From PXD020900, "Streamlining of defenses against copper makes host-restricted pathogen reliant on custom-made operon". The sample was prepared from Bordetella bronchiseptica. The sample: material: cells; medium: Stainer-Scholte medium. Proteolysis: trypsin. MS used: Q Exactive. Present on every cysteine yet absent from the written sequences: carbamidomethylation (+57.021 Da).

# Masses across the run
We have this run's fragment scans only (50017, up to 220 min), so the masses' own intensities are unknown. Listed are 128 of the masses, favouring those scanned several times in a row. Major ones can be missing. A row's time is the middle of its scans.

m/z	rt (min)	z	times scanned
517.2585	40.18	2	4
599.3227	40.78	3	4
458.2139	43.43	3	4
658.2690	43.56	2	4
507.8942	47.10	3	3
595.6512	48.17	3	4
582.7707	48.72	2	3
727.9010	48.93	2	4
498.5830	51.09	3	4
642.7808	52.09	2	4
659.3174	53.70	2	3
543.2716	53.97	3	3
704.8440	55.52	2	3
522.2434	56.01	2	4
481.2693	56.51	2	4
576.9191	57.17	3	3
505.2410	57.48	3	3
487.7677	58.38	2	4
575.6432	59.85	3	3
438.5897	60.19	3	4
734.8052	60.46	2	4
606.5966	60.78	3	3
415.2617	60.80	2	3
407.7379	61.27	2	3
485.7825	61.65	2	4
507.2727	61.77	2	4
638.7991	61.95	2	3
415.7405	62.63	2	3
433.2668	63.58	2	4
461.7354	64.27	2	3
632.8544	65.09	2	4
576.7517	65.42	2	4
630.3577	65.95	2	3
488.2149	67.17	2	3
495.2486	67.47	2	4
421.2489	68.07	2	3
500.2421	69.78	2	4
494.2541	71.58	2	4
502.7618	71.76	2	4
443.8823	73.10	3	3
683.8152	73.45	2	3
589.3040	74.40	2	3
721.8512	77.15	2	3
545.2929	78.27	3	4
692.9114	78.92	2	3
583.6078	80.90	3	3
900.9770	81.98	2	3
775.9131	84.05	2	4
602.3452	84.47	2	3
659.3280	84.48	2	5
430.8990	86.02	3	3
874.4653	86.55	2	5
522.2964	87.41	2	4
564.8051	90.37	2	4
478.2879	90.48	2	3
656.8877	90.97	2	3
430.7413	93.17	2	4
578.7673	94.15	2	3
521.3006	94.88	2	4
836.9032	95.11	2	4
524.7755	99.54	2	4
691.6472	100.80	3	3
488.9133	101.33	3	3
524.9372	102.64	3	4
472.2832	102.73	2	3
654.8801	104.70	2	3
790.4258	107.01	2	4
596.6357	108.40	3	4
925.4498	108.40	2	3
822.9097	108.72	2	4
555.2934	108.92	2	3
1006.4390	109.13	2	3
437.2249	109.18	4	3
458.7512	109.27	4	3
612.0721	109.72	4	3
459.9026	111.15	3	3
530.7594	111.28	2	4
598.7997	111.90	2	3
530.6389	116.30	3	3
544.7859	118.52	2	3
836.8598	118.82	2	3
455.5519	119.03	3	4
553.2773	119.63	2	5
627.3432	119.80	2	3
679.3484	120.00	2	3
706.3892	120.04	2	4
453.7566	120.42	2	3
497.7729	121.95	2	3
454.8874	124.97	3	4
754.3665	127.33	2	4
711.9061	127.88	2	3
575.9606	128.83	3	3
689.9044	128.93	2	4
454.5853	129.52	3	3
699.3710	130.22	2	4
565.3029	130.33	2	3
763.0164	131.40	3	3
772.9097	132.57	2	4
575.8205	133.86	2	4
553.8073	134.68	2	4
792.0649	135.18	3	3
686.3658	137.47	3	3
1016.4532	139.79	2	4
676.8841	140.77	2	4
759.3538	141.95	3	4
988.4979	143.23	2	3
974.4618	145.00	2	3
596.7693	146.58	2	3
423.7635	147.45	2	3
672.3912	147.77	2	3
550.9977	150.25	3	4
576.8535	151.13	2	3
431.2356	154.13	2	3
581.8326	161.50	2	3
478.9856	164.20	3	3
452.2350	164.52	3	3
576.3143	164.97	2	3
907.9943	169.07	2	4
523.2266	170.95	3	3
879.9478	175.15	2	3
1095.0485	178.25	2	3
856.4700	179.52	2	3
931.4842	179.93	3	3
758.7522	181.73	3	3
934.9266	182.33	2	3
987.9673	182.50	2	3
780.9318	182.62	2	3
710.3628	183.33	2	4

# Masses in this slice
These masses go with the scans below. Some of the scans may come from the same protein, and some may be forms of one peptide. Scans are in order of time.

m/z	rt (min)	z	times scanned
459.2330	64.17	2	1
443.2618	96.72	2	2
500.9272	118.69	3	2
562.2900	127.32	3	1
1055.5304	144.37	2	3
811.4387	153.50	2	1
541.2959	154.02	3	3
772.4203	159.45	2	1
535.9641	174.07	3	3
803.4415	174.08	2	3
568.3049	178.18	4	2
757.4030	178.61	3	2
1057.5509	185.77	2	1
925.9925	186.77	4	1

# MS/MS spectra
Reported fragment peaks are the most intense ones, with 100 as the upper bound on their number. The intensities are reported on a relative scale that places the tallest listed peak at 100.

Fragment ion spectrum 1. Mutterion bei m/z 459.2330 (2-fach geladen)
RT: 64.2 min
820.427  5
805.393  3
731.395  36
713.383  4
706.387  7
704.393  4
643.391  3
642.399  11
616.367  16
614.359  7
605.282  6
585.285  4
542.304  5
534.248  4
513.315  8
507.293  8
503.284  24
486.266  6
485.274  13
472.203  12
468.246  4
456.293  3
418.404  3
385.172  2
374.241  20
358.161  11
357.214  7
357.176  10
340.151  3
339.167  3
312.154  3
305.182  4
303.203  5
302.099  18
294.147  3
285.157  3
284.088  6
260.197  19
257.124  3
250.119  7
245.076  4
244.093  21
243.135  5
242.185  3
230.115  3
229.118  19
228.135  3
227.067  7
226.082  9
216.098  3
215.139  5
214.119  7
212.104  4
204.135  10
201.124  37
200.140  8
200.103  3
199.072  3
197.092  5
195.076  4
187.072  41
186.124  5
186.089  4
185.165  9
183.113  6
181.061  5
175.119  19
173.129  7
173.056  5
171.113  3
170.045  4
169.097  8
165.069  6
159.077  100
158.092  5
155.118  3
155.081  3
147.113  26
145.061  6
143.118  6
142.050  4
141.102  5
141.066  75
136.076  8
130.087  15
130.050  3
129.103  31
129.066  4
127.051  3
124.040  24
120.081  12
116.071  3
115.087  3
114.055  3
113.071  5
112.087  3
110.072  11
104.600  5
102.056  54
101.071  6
Peak labels: 147.113 (y1 +K) | 260.197 (y2 +L) | 374.241 (y3 +N) | 503.284 (y4 +E) | 616.367 (y5 +I) | 731.395 (y6 +D) | 187.072 (b2 +GE) | 302.099 (b3 +D) | 129.103 (y1-H2O) | 130.087 (y1-NH3) | 242.185 (y2-H2O) | 357.214 (y3-NH3) | 485.274 (y4-H2O) | 713.383 (y6-H2O) | 284.088 (b3-H2O) | 159.077 (a2) | 339.167 (int IEN-H2O) | 340.151 (int EDI-H2O) | 357.176 (int IEN) | 358.161 (int EDI) | 472.203 (int DIEN) | 102.056 (Imm-E)
Top hit: GEDIENLK
ID confidence: 0.99
Runners-up: none
Protein: Small ribosomal subunit protein uS3 (rpsC, Q7WRB9)

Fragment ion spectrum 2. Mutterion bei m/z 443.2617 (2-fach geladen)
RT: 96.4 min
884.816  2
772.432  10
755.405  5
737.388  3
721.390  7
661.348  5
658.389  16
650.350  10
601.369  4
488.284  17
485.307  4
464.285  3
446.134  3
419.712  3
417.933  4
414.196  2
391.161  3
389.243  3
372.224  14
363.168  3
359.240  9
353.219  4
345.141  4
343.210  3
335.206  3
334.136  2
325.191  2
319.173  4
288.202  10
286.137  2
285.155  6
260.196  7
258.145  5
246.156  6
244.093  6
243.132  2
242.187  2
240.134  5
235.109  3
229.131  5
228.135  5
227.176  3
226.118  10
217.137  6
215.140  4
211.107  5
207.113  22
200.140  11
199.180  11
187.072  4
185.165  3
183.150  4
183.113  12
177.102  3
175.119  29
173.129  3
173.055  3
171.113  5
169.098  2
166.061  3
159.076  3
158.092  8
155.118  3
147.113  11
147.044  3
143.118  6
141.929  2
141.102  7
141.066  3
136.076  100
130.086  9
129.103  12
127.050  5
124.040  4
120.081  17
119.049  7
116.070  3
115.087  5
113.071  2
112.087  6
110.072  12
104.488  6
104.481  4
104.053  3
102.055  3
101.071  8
Peak labels: 175.119 (y1 +R) | 246.156 (y2 +A) | 359.240 (y3 +I) | 488.284 (y4 +E) | 601.369 (y5 +I) | 658.389 (y6 +G) | 772.432 (y7 +N) | 228.135 (b2 +LN) | 285.155 (b3 +G) | 158.092 (y1-NH3) | 229.131 (y2-NH3) | 755.405 (y7-NH3) | 211.107 (b2-NH3) | 200.140 (a2) | 414.196 (int NGIE) | 102.055 (Imm-E) | 112.087 (Imm-R-NH3)
Top hit: LNGIEIAR
ID confidence: 0.99
Runners-up: none
Protein: Small ribosomal subunit protein uS3 (rpsC, Q7WRB9)

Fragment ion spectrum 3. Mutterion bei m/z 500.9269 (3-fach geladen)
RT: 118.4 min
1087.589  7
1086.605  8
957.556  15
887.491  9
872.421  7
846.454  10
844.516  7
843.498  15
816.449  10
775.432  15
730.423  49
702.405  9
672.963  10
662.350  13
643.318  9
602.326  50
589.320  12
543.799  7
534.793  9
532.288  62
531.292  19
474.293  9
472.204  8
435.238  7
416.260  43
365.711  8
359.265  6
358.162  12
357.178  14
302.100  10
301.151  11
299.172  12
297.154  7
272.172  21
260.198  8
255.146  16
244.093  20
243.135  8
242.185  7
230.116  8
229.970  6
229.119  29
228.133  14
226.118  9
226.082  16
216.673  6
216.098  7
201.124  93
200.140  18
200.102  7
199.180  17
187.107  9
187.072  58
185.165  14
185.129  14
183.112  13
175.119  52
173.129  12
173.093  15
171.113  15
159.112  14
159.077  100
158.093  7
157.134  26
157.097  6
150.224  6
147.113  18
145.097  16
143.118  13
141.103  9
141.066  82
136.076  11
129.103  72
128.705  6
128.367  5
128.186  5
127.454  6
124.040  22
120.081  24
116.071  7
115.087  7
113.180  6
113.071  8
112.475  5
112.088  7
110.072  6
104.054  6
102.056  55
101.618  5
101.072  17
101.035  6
Compared with scan 1, the neutral mass is about 583.31 Da heavier. Shared peaks include scan 1's b2 and b3. Moved by the same mass: scan 1's y1 to 730.423 (y6 here), y2 to 843.498 (y7 here), y3 to 957.556 (y8 here), y4 to 1086.605 (y9 here).
Peak labels: 175.119 (y1 +R) | 416.260 (y3 +LQ) | 531.292 (y4 +D) | 602.326 (y5 +A) | 730.423 (y6 +K) | 365.711 (y6^2) | 843.498 (y7 +L) | 957.556 (y8 +N) | 1086.605 (y9 +E) | 543.799 (y9^2) | 187.072 (b2 +GE) | 302.100 (b3 +D) | 158.093 (y1-NH3) | 534.793 (y9-H2O^2) | 159.077 (a2) | 357.178 (int IEN) | 358.162 (int EDI) | 472.204 (int DIEN) | 101.072 (Imm-Q) | 102.056 (Imm-E) | 112.088 (Imm-R-NH3)
Top hit: GEDIENLKADLQR
ID confidence: 0.99
Runners-up: none
Protein: Small ribosomal subunit protein uS3 (rpsC, Q7WRB9)

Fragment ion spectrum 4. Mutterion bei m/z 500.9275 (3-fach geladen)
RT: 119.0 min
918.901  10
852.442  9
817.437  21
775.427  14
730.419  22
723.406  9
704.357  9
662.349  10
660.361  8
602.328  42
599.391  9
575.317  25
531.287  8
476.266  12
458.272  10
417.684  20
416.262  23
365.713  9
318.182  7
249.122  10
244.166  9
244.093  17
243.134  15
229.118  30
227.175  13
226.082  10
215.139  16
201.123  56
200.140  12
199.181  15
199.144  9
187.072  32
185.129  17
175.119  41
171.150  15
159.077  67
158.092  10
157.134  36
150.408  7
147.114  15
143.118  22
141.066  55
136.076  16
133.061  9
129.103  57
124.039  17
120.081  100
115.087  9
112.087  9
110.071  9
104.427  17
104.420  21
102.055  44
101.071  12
The same precursor as scan 3. Recurring here: scan 3's b2, y1, y3, y4, y5, y6 and y6^2.
Peak labels: 175.119 (y1 +R) | 416.262 (y3 +LQ) | 531.287 (y4 +D) | 602.328 (y5 +A) | 730.419 (y6 +K) | 365.713 (y6^2) | 187.072 (b2 +GE) | 158.092 (y1-NH3) | 159.077 (a2) | 101.071 (Imm-Q) | 102.055 (Imm-E) | 112.087 (Imm-R-NH3)
Top hit: GEDIENLKADLQR
ID confidence: 0.99
Runners-up: none
Protein: Small ribosomal subunit protein uS3 (rpsC, Q7WRB9)

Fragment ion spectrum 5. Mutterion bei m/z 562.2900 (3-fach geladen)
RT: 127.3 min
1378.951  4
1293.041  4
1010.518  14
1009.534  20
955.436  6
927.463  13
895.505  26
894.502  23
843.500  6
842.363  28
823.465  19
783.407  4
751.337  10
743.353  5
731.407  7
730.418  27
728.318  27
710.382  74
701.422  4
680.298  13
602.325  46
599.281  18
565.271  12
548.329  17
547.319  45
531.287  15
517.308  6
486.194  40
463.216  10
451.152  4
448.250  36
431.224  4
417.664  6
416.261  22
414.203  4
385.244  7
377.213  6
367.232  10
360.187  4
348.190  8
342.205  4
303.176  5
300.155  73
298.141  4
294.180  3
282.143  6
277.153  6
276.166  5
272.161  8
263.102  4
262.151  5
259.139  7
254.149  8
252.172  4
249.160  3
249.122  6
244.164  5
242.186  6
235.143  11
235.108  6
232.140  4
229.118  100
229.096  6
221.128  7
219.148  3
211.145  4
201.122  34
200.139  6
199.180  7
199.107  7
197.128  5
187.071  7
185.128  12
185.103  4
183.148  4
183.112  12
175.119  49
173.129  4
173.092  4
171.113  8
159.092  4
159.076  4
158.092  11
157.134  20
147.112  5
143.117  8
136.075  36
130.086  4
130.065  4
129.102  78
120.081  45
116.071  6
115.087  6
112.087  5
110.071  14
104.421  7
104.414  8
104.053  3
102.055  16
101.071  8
Relative to scan 4, this peptide measures about 184.09 Da heavier. Shared peaks include that scan's y1, y3, y4, y5 and y6.
Peak labels: 175.119 (y1 +R) | 303.176 (y2 +Q) | 416.261 (y3 +L) | 531.287 (y4 +D) | 602.325 (y5 +A) | 730.418 (y6 +K) | 843.500 (y7 +L) | 185.103 (b1 +(fo)-R) | 486.194 (b4 +GED) | 599.281 (b5 +I) | 728.318 (b6 +E) | 842.363 (b7 +N) | 955.436 (b8 +L) | 158.092 (y1-NH3) | 300.155 (int ADL) | 101.071 (Imm-Q) | 102.055 (Imm-E) | 112.087 (Imm-R-NH3)
Top hit: (fo)-RGEDIENLKADLQR
ID confidence: 0.85
Runners-up: none of these (confidence 0.15)
Protein: Small ribosomal subunit protein uS3 (rpsC, Q7WRB9)

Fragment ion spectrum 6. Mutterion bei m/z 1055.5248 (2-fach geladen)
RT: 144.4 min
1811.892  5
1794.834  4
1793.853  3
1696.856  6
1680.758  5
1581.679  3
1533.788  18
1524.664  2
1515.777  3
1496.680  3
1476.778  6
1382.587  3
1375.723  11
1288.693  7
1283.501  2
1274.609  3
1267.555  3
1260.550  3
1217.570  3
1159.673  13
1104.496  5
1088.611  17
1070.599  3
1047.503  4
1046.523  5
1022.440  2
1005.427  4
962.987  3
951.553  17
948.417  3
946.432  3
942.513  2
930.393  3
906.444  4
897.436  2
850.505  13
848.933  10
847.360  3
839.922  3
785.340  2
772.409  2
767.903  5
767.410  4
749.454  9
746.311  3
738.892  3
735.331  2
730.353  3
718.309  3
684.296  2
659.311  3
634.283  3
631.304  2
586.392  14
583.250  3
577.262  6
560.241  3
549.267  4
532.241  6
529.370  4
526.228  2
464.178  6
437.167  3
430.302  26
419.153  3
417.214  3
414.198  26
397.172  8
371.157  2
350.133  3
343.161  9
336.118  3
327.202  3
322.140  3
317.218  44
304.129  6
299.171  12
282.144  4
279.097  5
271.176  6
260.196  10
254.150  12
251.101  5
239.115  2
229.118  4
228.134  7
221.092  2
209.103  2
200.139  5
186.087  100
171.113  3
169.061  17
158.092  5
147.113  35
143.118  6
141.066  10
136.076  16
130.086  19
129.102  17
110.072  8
Peak labels: 147.113 (y1 +K) | 260.196 (y2 +I) | 317.218 (y3 +G) | 430.302 (y4 +I) | 529.370 (y5 +V) | 586.392 (y6 +G) | 749.454 (y7 +Y) | 850.505 (y8 +T) | 951.553 (y9 +T) | 1088.611 (y10 +H) | 1288.693 (y12 +EA) | 1375.723 (y13 +S) | 1476.778 (y14 +T) | 738.892 (y14^2) | 1533.788 (y15 +G) | 1696.856 (y16 +Y) | 848.933 (y16^2) | 1811.892 (y17 +D) | 906.444 (y17^2) | 962.987 (y18^2 +I) | 186.087 (b2 +AN) | 299.171 (b3 +I) | 414.198 (b4 +D) | 577.262 (b5 +Y) | 634.283 (b6 +G) | 735.331 (b7 +T) | 1022.440 (b10 +SEA) | 1260.550 (b12 +HT) | 1524.664 (b14 +TY) | 1581.679 (b15 +G) | 1680.758 (b16 +V) | 1793.853 (b17 +I) | 129.102 (y1-H2O) | 130.086 (y1-NH3) | 1070.599 (y10-H2O) | 1515.777 (y15-H2O) | 839.922 (y16-H2O^2) | 169.061 (b2-NH3) | 282.144 (b3-NH3) | 397.172 (b4-NH3) | 560.241 (b5-NH3) | 718.309 (b7-NH3) | 1005.427 (b10-NH3) | 158.092 (a2) | 271.176 (a3) | 549.267 (a5) | 1046.523 (prec-H2O^2) | 143.118 (int IG-CO) | 171.113 (int IG) | 200.139 (int NI-CO) | 209.103 (int AH) | 221.092 (int YG) | 228.134 (int NI) | 229.118 (int ID) | 239.115 (int HT) | 251.101 (int DY-CO) | 279.097 (int DY) | 304.129 (int YGT-H2O) | 322.140 (int YGT) | 327.202 (int GVIG) | 336.118 (int DYG) | 343.161 (int NID) | 437.167 (int DYGT) | 110.072 (Imm-H) | 136.076 (Imm-Y)
Top hit: ANIDYGTSEAHTTYGVIGIK
ID confidence: 0.99
Runners-up: none
Protein: Small ribosomal subunit protein uS3 (rpsC, Q7WRB9)

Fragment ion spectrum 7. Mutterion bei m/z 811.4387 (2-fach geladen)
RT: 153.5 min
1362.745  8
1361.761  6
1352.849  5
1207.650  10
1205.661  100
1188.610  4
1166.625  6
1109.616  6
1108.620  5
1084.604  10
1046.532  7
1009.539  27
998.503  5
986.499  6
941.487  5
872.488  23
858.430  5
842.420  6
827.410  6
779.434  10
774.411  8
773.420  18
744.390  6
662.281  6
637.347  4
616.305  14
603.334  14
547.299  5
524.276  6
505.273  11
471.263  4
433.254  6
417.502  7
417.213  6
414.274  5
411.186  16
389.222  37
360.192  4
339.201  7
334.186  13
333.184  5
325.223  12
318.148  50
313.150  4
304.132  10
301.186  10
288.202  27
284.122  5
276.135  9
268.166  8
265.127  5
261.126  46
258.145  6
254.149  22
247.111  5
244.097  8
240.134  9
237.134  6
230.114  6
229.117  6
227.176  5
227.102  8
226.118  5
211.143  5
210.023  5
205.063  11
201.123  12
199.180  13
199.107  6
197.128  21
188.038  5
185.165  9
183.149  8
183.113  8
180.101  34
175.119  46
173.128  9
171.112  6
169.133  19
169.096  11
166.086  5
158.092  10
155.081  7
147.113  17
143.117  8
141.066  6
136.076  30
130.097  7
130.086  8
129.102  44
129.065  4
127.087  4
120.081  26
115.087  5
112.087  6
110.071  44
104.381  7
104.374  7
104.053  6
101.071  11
Peak labels: 175.119 (y1 +R) | 288.202 (y2 +I) | 773.420 (y6) | 872.488 (y7 +V) | 1009.539 (y8 +H) | 505.273 (y8^2) | 1205.661 (y10 +PV) | 603.334 (y10^2) | 1361.761 (y12 +GV) | 261.126 (b2 +LM(ox)) | 318.148 (b3 +G) | 417.213 (b4 +V) | 158.092 (y1-NH3) | 197.128 (b2-CH4SO) | 254.149 (b3-CH4SO) | 1188.610 (b11-NH3) | 389.222 (a4) | 779.434 (prec-CH4SO^2) | 304.132 (int M(ox)GV) | 334.186 (int PVH) | 433.254 (int VPVH) | 547.299 (int PVHVN) | 104.053 (Imm-M) | 110.071 (Imm-H) | 112.087 (Imm-R-NH3)
Top hit: LM(ox)GVPVHVNIEEIR
ID confidence: 0.99
Runners-up: none
Protein: Small ribosomal subunit protein uS3 (rpsC, Q7WRB9)

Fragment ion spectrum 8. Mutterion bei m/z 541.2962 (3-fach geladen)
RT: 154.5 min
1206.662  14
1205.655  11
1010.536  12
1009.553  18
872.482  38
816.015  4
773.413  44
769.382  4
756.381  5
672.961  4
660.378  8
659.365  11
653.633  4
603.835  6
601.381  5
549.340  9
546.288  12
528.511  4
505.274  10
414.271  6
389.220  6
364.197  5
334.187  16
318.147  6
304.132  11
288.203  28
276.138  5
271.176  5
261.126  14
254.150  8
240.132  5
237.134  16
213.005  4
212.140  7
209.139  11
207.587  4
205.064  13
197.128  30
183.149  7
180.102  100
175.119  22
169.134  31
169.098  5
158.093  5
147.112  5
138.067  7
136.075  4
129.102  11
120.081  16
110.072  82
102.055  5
Same neutral mass as scan 7, in a different charge state. Shared peaks include that scan's b2, b3, y1, y2, y6, y7, y8 and y8^2.
Peak labels: 175.119 (y1 +R) | 288.203 (y2 +I) | 546.288 (y4 +EE) | 659.365 (y5 +I) | 773.413 (y6 +N) | 872.482 (y7 +V) | 1009.553 (y8 +H) | 505.274 (y8^2) | 261.126 (b2 +LM(ox)) | 318.147 (b3 +G) | 158.093 (y1-NH3) | 271.176 (y2-NH3) | 756.381 (y6-NH3) | 197.128 (b2-CH4SO) | 254.150 (b3-CH4SO) | 549.340 (b6-CH4SO) | 205.064 (int M(ox)G) | 209.139 (int VH-CO) | 237.134 (int VH) | 304.132 (int M(ox)GV) | 334.187 (int PVH) | 660.378 (int PVHVNI) | 102.055 (Imm-E) | 110.072 (Imm-H)
Top hit: LM(ox)GVPVHVNIEEIR
ID confidence: 0.99
Runners-up: none
Protein: Small ribosomal subunit protein uS3 (rpsC, Q7WRB9)

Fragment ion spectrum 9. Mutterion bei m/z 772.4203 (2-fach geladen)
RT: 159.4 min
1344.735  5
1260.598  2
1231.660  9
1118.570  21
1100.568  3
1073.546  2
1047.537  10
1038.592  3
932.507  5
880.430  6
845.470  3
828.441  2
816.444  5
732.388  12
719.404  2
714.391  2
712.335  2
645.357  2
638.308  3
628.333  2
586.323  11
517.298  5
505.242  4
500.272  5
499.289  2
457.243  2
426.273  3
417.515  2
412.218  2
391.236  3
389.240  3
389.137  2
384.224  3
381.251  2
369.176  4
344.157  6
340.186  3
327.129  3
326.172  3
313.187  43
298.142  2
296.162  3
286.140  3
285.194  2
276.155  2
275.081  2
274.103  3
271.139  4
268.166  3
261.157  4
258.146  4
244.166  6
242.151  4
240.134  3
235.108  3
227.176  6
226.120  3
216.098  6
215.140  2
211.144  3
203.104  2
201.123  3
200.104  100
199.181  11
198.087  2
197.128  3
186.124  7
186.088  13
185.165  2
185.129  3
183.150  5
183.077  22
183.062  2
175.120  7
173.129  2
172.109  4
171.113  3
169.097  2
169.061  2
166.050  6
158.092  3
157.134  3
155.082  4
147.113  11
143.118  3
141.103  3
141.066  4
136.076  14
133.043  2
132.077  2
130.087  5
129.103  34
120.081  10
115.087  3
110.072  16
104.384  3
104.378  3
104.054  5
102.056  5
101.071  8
Peak labels: 147.113 (y1 +K) | 276.155 (y2 +E) | 389.240 (y3 +L) | 517.298 (y4 +Q) | 645.357 (y5 +Q) | 732.388 (y6 +S) | 845.470 (y7 +I) | 932.507 (y8 +S) | 1047.537 (y9 +D) | 1118.570 (y10 +A) | 1231.660 (y11 +I) | 1344.735 (y12 +L) | 200.104 (b2 +AQ) | 313.187 (b3 +L) | 426.273 (b4 +I) | 129.103 (y1-H2O) | 130.087 (y1-NH3) | 258.146 (y2-H2O) | 499.289 (y4-H2O) | 500.272 (y4-NH3) | 628.333 (y5-NH3) | 828.441 (y7-NH3) | 1100.568 (y10-H2O) | 183.077 (b2-NH3) | 296.162 (b3-NH3) | 172.109 (a2) | 285.194 (a3) | 157.134 (int IA-CO) | 173.129 (int SI-CO) | 185.129 (int IA) | 198.087 (int SQ-H2O) | 199.181 (int LI-CO) | 201.123 (int SI) | 216.098 (int SQ) | 227.176 (int LI) | 242.151 (int QL) | 274.103 (int ADS) | 344.157 (int SQQ) | 457.243 (int ISQQ) | 101.071 (Imm-Q) | 102.056 (Imm-E)
Top hit: AQLIADSISQQLEK
ID confidence: 0.99
Runners-up: none
Protein: Small ribosomal subunit protein uS3 (rpsC, Q7WRB9)

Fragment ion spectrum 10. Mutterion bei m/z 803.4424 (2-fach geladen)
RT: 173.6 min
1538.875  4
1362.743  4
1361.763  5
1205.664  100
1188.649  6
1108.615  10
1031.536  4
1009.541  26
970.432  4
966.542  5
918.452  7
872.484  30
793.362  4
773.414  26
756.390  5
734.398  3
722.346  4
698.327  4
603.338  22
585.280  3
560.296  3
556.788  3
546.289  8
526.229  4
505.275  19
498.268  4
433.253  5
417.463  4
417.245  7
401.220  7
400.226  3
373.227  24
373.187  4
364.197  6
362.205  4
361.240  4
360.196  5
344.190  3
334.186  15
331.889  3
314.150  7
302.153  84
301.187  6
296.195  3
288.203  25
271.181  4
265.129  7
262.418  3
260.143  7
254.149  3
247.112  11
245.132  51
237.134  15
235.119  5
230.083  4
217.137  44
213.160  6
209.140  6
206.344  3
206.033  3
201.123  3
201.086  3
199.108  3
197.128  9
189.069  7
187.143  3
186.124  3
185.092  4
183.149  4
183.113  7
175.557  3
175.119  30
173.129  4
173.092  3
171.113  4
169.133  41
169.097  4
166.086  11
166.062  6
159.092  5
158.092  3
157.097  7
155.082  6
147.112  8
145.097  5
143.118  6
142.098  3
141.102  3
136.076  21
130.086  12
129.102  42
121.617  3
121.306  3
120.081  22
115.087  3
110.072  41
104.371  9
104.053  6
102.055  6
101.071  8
Against scan 7, the neutral mass is about 15.99 Da lighter. Shared peaks include scan 7's y2, y6, y7, y8, y8^2, y10, y10^2 and y12. Shifted by that mass: scan 7's b2 to 245.132, b3 to 302.153, b4 to 401.220.
Peak labels: 175.119 (y1 +R) | 288.203 (y2 +I) | 417.245 (y3 +E) | 546.289 (y4 +E) | 773.414 (y6 +NI) | 872.484 (y7 +V) | 1009.541 (y8 +H) | 505.275 (y8^2) | 1108.615 (y9 +V) | 1205.664 (y10 +P) | 603.338 (y10^2) | 1361.763 (y12 +GV) | 245.132 (b2 +LM) | 302.153 (b3 +G) | 401.220 (b4 +V) | 734.398 (b7 +PVH) | 158.092 (y1-NH3) | 756.390 (y6-NH3) | 217.137 (a2) | 373.227 (a4) | 129.102 (int GV-CO) | 157.097 (int GV) | 169.133 (int VP-CO) | 189.069 (int MG) | 197.128 (int VP) | 209.140 (int VH-CO) | 237.134 (int VH) | 254.149 (int GVP) | 296.195 (int VPV) | 334.186 (int PVH) | 433.253 (int VPVH) | 102.055 (Imm-E) | 104.053 (Imm-M) | 110.072 (Imm-H)
Top hit: LMGVPVHVNIEEIR
ID confidence: 0.99
Runners-up: none
Protein: Small ribosomal subunit protein uS3 (rpsC, Q7WRB9)

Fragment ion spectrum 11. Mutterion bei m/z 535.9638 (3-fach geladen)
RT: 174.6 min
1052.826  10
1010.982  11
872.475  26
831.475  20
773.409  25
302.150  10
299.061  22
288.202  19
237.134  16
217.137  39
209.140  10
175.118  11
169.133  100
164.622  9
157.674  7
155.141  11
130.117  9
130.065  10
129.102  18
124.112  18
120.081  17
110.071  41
Same neutral mass as scan 10, at another charge. Recurring here: that scan's b3, y1, y2, y6 and y7.
Peak labels: 175.118 (y1 +R) | 288.202 (y2 +I) | 773.409 (y6) | 872.475 (y7 +V) | 302.150 (b3 +LMG) | 217.137 (a2) | 110.071 (Imm-H)
Top hit: LMGVPVHVNIEEIR
ID confidence: 0.90
Runners-up: none
Protein: Small ribosomal subunit protein uS3 (rpsC, Q7WRB9)

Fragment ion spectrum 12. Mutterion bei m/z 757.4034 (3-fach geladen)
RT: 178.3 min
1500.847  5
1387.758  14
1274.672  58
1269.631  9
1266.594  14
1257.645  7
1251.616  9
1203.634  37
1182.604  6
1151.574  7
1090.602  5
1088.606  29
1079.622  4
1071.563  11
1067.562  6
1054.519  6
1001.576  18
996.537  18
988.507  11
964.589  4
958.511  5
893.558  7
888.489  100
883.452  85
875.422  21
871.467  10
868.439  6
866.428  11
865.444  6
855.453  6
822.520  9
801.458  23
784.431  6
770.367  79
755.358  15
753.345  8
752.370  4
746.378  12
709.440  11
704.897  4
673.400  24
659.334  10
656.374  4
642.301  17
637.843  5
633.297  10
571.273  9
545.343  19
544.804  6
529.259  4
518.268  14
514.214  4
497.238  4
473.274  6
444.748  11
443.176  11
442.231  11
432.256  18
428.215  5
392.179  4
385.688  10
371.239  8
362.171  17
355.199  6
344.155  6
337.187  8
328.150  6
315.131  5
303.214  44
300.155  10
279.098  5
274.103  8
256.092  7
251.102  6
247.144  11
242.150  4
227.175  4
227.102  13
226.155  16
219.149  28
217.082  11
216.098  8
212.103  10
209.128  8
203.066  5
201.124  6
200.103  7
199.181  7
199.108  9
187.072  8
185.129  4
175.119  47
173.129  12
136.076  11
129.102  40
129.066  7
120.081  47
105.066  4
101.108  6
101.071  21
Peak labels: 175.119 (y1 +R) | 303.214 (y2 +K) | 432.256 (y3 +E) | 545.343 (y4 +L) | 673.400 (y5 +Q) | 801.458 (y6 +Q) | 888.489 (y7 +S) | 444.748 (y7^2) | 1001.576 (y8 +I) | 1088.606 (y9 +S) | 544.804 (y9^2) | 1203.634 (y10 +D) | 1274.672 (y11 +A) | 637.843 (y11^2) | 1387.758 (y12 +I) | 1500.847 (y13 +L) | 958.511 (y17^2) | 1071.563 (y19^2 +PE) | 226.155 (b2 +KP) | 355.199 (b3 +E) | 571.273 (b5 +TD) | 770.367 (b7 +AQ) | 385.688 (b7^2) | 883.452 (b8 +L) | 442.231 (b8^2) | 996.537 (b9 +I) | 1182.604 (b11 +AD) | 1269.631 (b12 +S) | 656.374 (y5-NH3) | 784.431 (y6-NH3) | 871.467 (y7-NH3) | 1257.645 (y11-NH3) | 209.128 (b2-NH3) | 105.066 (b2-NH3^2) | 337.187 (b3-H2O) | 753.345 (b7-NH3) | 865.444 (b8-H2O) | 866.428 (b8-NH3) | 1251.616 (b12-H2O) | 101.108 (a1) | 855.453 (a8) | 173.129 (int SI-CO) | 185.129 (int IA) | 187.072 (int DA) | 199.108 (int PE-CO) | 199.181 (int LI-CO) | 200.103 (int AQ) | 201.124 (int SI) | 203.066 (int DS) | 216.098 (int SQ) | 217.082 (int TD) | 227.102 (int PE) | 227.175 (int LI) | 242.150 (int QL) | 256.092 (int ADS-H2O) | 274.103 (int ADS) | 300.155 (int IAD) | 315.131 (int DAQ) | 328.150 (int PET) | 344.155 (int SQQ) | 428.215 (int DAQL) | 443.176 (int PETD) | 514.214 (int PETDA) | 101.071 (Imm-Q)
Top hit: KPETDAQLIADSISQQLEKR
ID confidence: 0.99
Runners-up: none
Protein: Small ribosomal subunit protein uS3 (rpsC, Q7WRB9)

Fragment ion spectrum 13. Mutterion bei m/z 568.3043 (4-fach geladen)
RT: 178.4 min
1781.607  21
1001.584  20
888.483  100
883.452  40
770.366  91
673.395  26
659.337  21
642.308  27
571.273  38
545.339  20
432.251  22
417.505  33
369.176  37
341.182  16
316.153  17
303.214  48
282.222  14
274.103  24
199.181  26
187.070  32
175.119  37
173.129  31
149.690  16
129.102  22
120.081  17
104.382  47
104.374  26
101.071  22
Same neutral mass as scan 12, at another charge and at about the same time. Recurring here: scan 12's b8, y1, y2, y3, y4, y5, y7 and y8.
Peak labels: 175.119 (y1 +R) | 303.214 (y2 +K) | 432.251 (y3 +E) | 545.339 (y4 +L) | 673.395 (y5 +Q) | 888.483 (y7 +SQ) | 1001.584 (y8 +I) | 571.273 (b5) | 642.308 (b6 +A) | 770.366 (b7 +Q) | 883.452 (b8 +L) | 187.070 (int DA) | 274.103 (int ADS) | 101.071 (Imm-Q)
Top hit: KPETDAQLIADSISQQLEKR
ID confidence: 0.99
Runners-up: none
Protein: Small ribosomal subunit protein uS3 (rpsC, Q7WRB9)

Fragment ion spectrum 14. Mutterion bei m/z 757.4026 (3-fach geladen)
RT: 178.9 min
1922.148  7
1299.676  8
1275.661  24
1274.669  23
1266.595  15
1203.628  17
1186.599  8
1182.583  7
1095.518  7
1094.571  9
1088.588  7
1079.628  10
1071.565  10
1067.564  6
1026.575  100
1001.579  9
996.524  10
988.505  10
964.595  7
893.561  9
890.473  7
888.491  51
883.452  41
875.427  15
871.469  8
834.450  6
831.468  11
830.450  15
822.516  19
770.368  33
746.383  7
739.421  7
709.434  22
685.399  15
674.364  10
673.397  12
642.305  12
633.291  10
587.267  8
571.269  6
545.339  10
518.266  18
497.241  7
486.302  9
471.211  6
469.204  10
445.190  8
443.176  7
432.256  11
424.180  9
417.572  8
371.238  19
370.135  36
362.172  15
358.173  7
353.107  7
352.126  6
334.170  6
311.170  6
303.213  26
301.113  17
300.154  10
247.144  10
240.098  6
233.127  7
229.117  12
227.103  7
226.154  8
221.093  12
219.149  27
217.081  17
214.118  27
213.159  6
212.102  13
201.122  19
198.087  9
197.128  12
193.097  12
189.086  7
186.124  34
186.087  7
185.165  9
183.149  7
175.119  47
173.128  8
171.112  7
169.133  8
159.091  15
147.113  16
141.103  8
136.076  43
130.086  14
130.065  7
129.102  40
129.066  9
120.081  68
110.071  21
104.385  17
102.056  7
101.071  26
Same neutral mass as scan 13, at another charge and at about the same time. Recurring here: scan 13's b8, y1, y2, y3, y4, y5, y7 and y8.
Peak labels: 175.119 (y1 +R) | 303.213 (y2 +K) | 432.256 (y3 +E) | 545.339 (y4 +L) | 673.397 (y5 +Q) | 888.491 (y7 +SQ) | 1001.579 (y8 +I) | 1088.588 (y9 +S) | 1203.628 (y10 +D) | 1274.669 (y11 +A) | 1071.565 (y19^2) | 226.154 (b2 +KP) | 571.269 (b5 +ETD) | 642.305 (b6 +A) | 770.368 (b7 +Q) | 883.452 (b8 +L) | 996.524 (b9 +I) | 1067.564 (b10 +A) | 1182.583 (b11 +D) | 871.469 (y7-NH3) | 1186.599 (y10-NH3) | 300.154 (int IAD) | 443.176 (int PETD) | 101.071 (Imm-Q) | 102.056 (Imm-E)
Top hit: KPETDAQLIADSISQQLEKR
ID confidence: 0.99
Runners-up: none
Protein: Small ribosomal subunit protein uS3 (rpsC, Q7WRB9)

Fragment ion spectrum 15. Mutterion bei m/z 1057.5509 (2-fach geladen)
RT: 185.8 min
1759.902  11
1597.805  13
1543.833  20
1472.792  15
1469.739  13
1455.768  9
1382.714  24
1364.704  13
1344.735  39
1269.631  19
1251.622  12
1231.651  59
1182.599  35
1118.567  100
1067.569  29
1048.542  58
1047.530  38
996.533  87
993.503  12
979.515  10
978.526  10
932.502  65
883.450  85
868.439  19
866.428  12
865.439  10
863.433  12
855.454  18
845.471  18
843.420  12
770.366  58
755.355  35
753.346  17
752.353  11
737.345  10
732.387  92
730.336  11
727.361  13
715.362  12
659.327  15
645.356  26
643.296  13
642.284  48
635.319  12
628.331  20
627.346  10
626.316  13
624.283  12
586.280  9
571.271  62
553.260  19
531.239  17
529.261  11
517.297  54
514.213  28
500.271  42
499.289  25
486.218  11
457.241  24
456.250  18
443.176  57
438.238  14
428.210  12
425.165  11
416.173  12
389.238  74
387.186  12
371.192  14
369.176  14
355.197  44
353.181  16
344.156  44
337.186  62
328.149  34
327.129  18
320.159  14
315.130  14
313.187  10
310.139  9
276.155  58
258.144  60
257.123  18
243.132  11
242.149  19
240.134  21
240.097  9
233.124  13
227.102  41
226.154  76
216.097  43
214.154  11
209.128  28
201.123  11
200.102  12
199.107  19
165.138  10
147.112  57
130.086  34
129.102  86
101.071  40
Against scan 14, this peptide measures about 156.10 Da lighter. The peaks in common include that scan's b2, b5, b7, b8, b9, b10 and b11. Moved by the same mass: scan 14's y2 to 147.112 (y1 here), y3 to 276.155 (y2 here), y4 to 389.238 (y3 here), y5 to 517.297 (y4 here), y7 to 732.387 (y6 here).
Peak labels: 147.112 (y1 +K) | 276.155 (y2 +E) | 389.238 (y3 +L) | 517.297 (y4 +Q) | 645.356 (y5 +Q) | 732.387 (y6 +S) | 845.471 (y7 +I) | 932.502 (y8 +S) | 1047.530 (y9 +D) | 1118.567 (y10 +A) | 1231.651 (y11 +I) | 1344.735 (y12 +L) | 1472.792 (y13 +Q) | 1543.833 (y14 +A) | 1759.902 (y16 +TD) | 993.503 (y18^2 +PE) | 226.154 (b2 +KP) | 355.197 (b3 +E) | 571.271 (b5 +TD) | 770.366 (b7 +AQ) | 883.450 (b8 +L) | 996.533 (b9 +I) | 1067.569 (b10 +A) | 1182.599 (b11 +D) | 1269.631 (b12 +S) | 635.319 (b12^2) | 1382.714 (b13 +I) | 1469.739 (b14 +S) | 1597.805 (b15 +Q) | 863.433 (b16^2 +Q) | 129.102 (y1-H2O) | 130.086 (y1-NH3) | 258.144 (y2-H2O) | 499.289 (y4-H2O) | 500.271 (y4-NH3) | 627.346 (y5-H2O) | 628.331 (y5-NH3) | 715.362 (y6-NH3) | 1455.768 (y13-NH3) | 209.128 (b2-NH3) | 337.186 (b3-H2O) | 438.238 (b4-H2O) | 553.260 (b5-H2O) | 752.353 (b7-H2O) | 753.346 (b7-NH3) | 865.439 (b8-H2O) | 866.428 (b8-NH3) | 978.526 (b9-H2O) | 979.515 (b9-NH3) | 1251.622 (b12-H2O) | 626.316 (b12-H2O^2) | 1364.704 (b13-H2O) | 855.454 (a8) | 1048.542 (prec-H2O^2) | 199.107 (int PE-CO) | 200.102 (int AQ) | 201.123 (int SI) | 214.154 (int QL-CO) | 216.097 (int SQ) | 227.102 (int PE) | 242.149 (int QL) | 243.132 (int LE) | 257.123 (int QQ) | 310.139 (int PET-H2O) | 313.187 (int AQL) | 315.130 (int DAQ) | 328.149 (int PET) | 344.156 (int SQQ) | 353.181 (int QLE-H2O) | 371.192 (int QLE) | 387.186 (int IADS) | 428.210 (int DAQL) | 443.176 (int PETD) | 457.241 (int ISQQ) | 514.213 (int PETDA) | 101.071 (Imm-Q)
Top hit: KPETDAQLIADSISQQLEK
ID confidence: 0.99
Runners-up: none
Protein: Small ribosomal subunit protein uS3 (rpsC, Q7WRB9)

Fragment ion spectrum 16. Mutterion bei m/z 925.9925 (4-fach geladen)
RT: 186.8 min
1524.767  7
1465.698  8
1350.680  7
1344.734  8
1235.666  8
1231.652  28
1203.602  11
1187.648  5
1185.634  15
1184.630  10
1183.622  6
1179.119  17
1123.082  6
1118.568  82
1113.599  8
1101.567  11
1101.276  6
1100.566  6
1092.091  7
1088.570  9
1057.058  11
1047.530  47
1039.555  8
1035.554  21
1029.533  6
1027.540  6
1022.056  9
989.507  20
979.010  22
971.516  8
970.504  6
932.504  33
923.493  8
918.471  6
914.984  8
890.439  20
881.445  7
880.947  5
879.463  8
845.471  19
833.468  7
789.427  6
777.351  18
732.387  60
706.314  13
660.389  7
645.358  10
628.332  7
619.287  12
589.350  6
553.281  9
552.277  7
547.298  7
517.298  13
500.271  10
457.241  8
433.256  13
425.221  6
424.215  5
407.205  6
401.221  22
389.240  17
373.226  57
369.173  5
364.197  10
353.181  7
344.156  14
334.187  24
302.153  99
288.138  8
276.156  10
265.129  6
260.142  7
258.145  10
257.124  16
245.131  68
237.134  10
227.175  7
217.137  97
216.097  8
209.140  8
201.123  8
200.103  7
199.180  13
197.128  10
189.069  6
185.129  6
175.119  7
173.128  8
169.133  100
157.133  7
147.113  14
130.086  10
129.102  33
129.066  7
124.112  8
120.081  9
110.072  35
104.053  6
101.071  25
Against scan 15, this peptide measures about 1586.85 Da heavier. Shared peaks include that scan's y5, y6, y7, y8, y9, y10, y11 and y12.
Peak labels: 147.113 (y1 +K) | 276.156 (y2 +E) | 389.240 (y3 +L) | 517.298 (y4 +Q) | 645.358 (y5 +Q) | 732.387 (y6 +S) | 845.471 (y7 +I) | 932.504 (y8 +S) | 1047.530 (y9 +D) | 1118.568 (y10 +A) | 1231.652 (y11 +I) | 1344.734 (y12 +L) | 1035.554 (y27^3) | 245.131 (b2 +LM) | 302.153 (b3 +G) | 401.221 (b4 +V) | 833.468 (b8) | 1022.056 (b18^2) | 1179.119 (b21^2 +DAQ) | 1235.666 (b22^2 +L) | 129.102 (y1-H2O) | 130.086 (y1-NH3) | 258.145 (y2-H2O) | 500.271 (y4-NH3) | 628.332 (y5-NH3) | 1100.566 (y10-H2O) | 1183.622 (y21-NH3^2) | 217.137 (a2) | 373.226 (a4) | 157.133 (int IA-CO) | 169.133 (int VP-CO) | 173.128 (int SI-CO) | 185.129 (int IA) | 189.069 (int MG) | 197.128 (int VP) | 199.180 (int LI-CO) | 200.103 (int AQ) | 201.123 (int SI) | 209.140 (int VH-CO) | 216.097 (int SQ) | 227.175 (int LI) | 237.134 (int VH) | 257.124 (int QQ) | 288.138 (int MGV) | 334.187 (int PVH) | 344.156 (int SQQ) | 433.256 (int VPVH) | 457.241 (int ISQQ) | 547.298 (int PVHVN) | 101.071 (Imm-Q) | 104.053 (Imm-M) | 110.072 (Imm-H)
Top hit: LMGVPVHVNIEEIRKPETDAQLIADSISQQLEK
ID confidence: 0.99
Runners-up: none
Protein: Small ribosomal subunit protein uS3 (rpsC, Q7WRB9)

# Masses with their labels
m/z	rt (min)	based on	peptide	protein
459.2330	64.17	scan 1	GEDIENLK	rpsC
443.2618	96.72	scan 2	LNGIEIAR	rpsC
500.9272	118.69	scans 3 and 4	GEDIENLKADLQR	rpsC
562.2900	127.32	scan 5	(fo)-RGEDIENLKADLQR	rpsC
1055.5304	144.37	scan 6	ANIDYGTSEAHTTYGVIGIK	rpsC
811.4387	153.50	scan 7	LM(ox)GVPVHVNIEEIR	rpsC
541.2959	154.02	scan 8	LM(ox)GVPVHVNIEEIR	rpsC
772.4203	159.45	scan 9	AQLIADSISQQLEK	rpsC
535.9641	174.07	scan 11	LMGVPVHVNIEEIR	rpsC
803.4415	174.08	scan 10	LMGVPVHVNIEEIR	rpsC
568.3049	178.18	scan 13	KPETDAQLIADSISQQLEKR	rpsC
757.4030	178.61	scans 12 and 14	KPETDAQLIADSISQQLEKR	rpsC
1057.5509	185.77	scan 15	KPETDAQLIADSISQQLEK	rpsC
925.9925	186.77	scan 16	LMGVPVHVNIEEIRKPETDAQLIADSISQQLEK	rpsC

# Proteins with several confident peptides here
- Scans 1, 2, 3, 4, 5, 6, 7, 8, 9, 10, 11, 12, 13, 14, 15 and 16: 10 peptides of Small ribosomal subunit protein uS3 (rpsC, Q7WRB9). These scans cover residues 80-127, 157-164 and 180-199 of its 263 residues.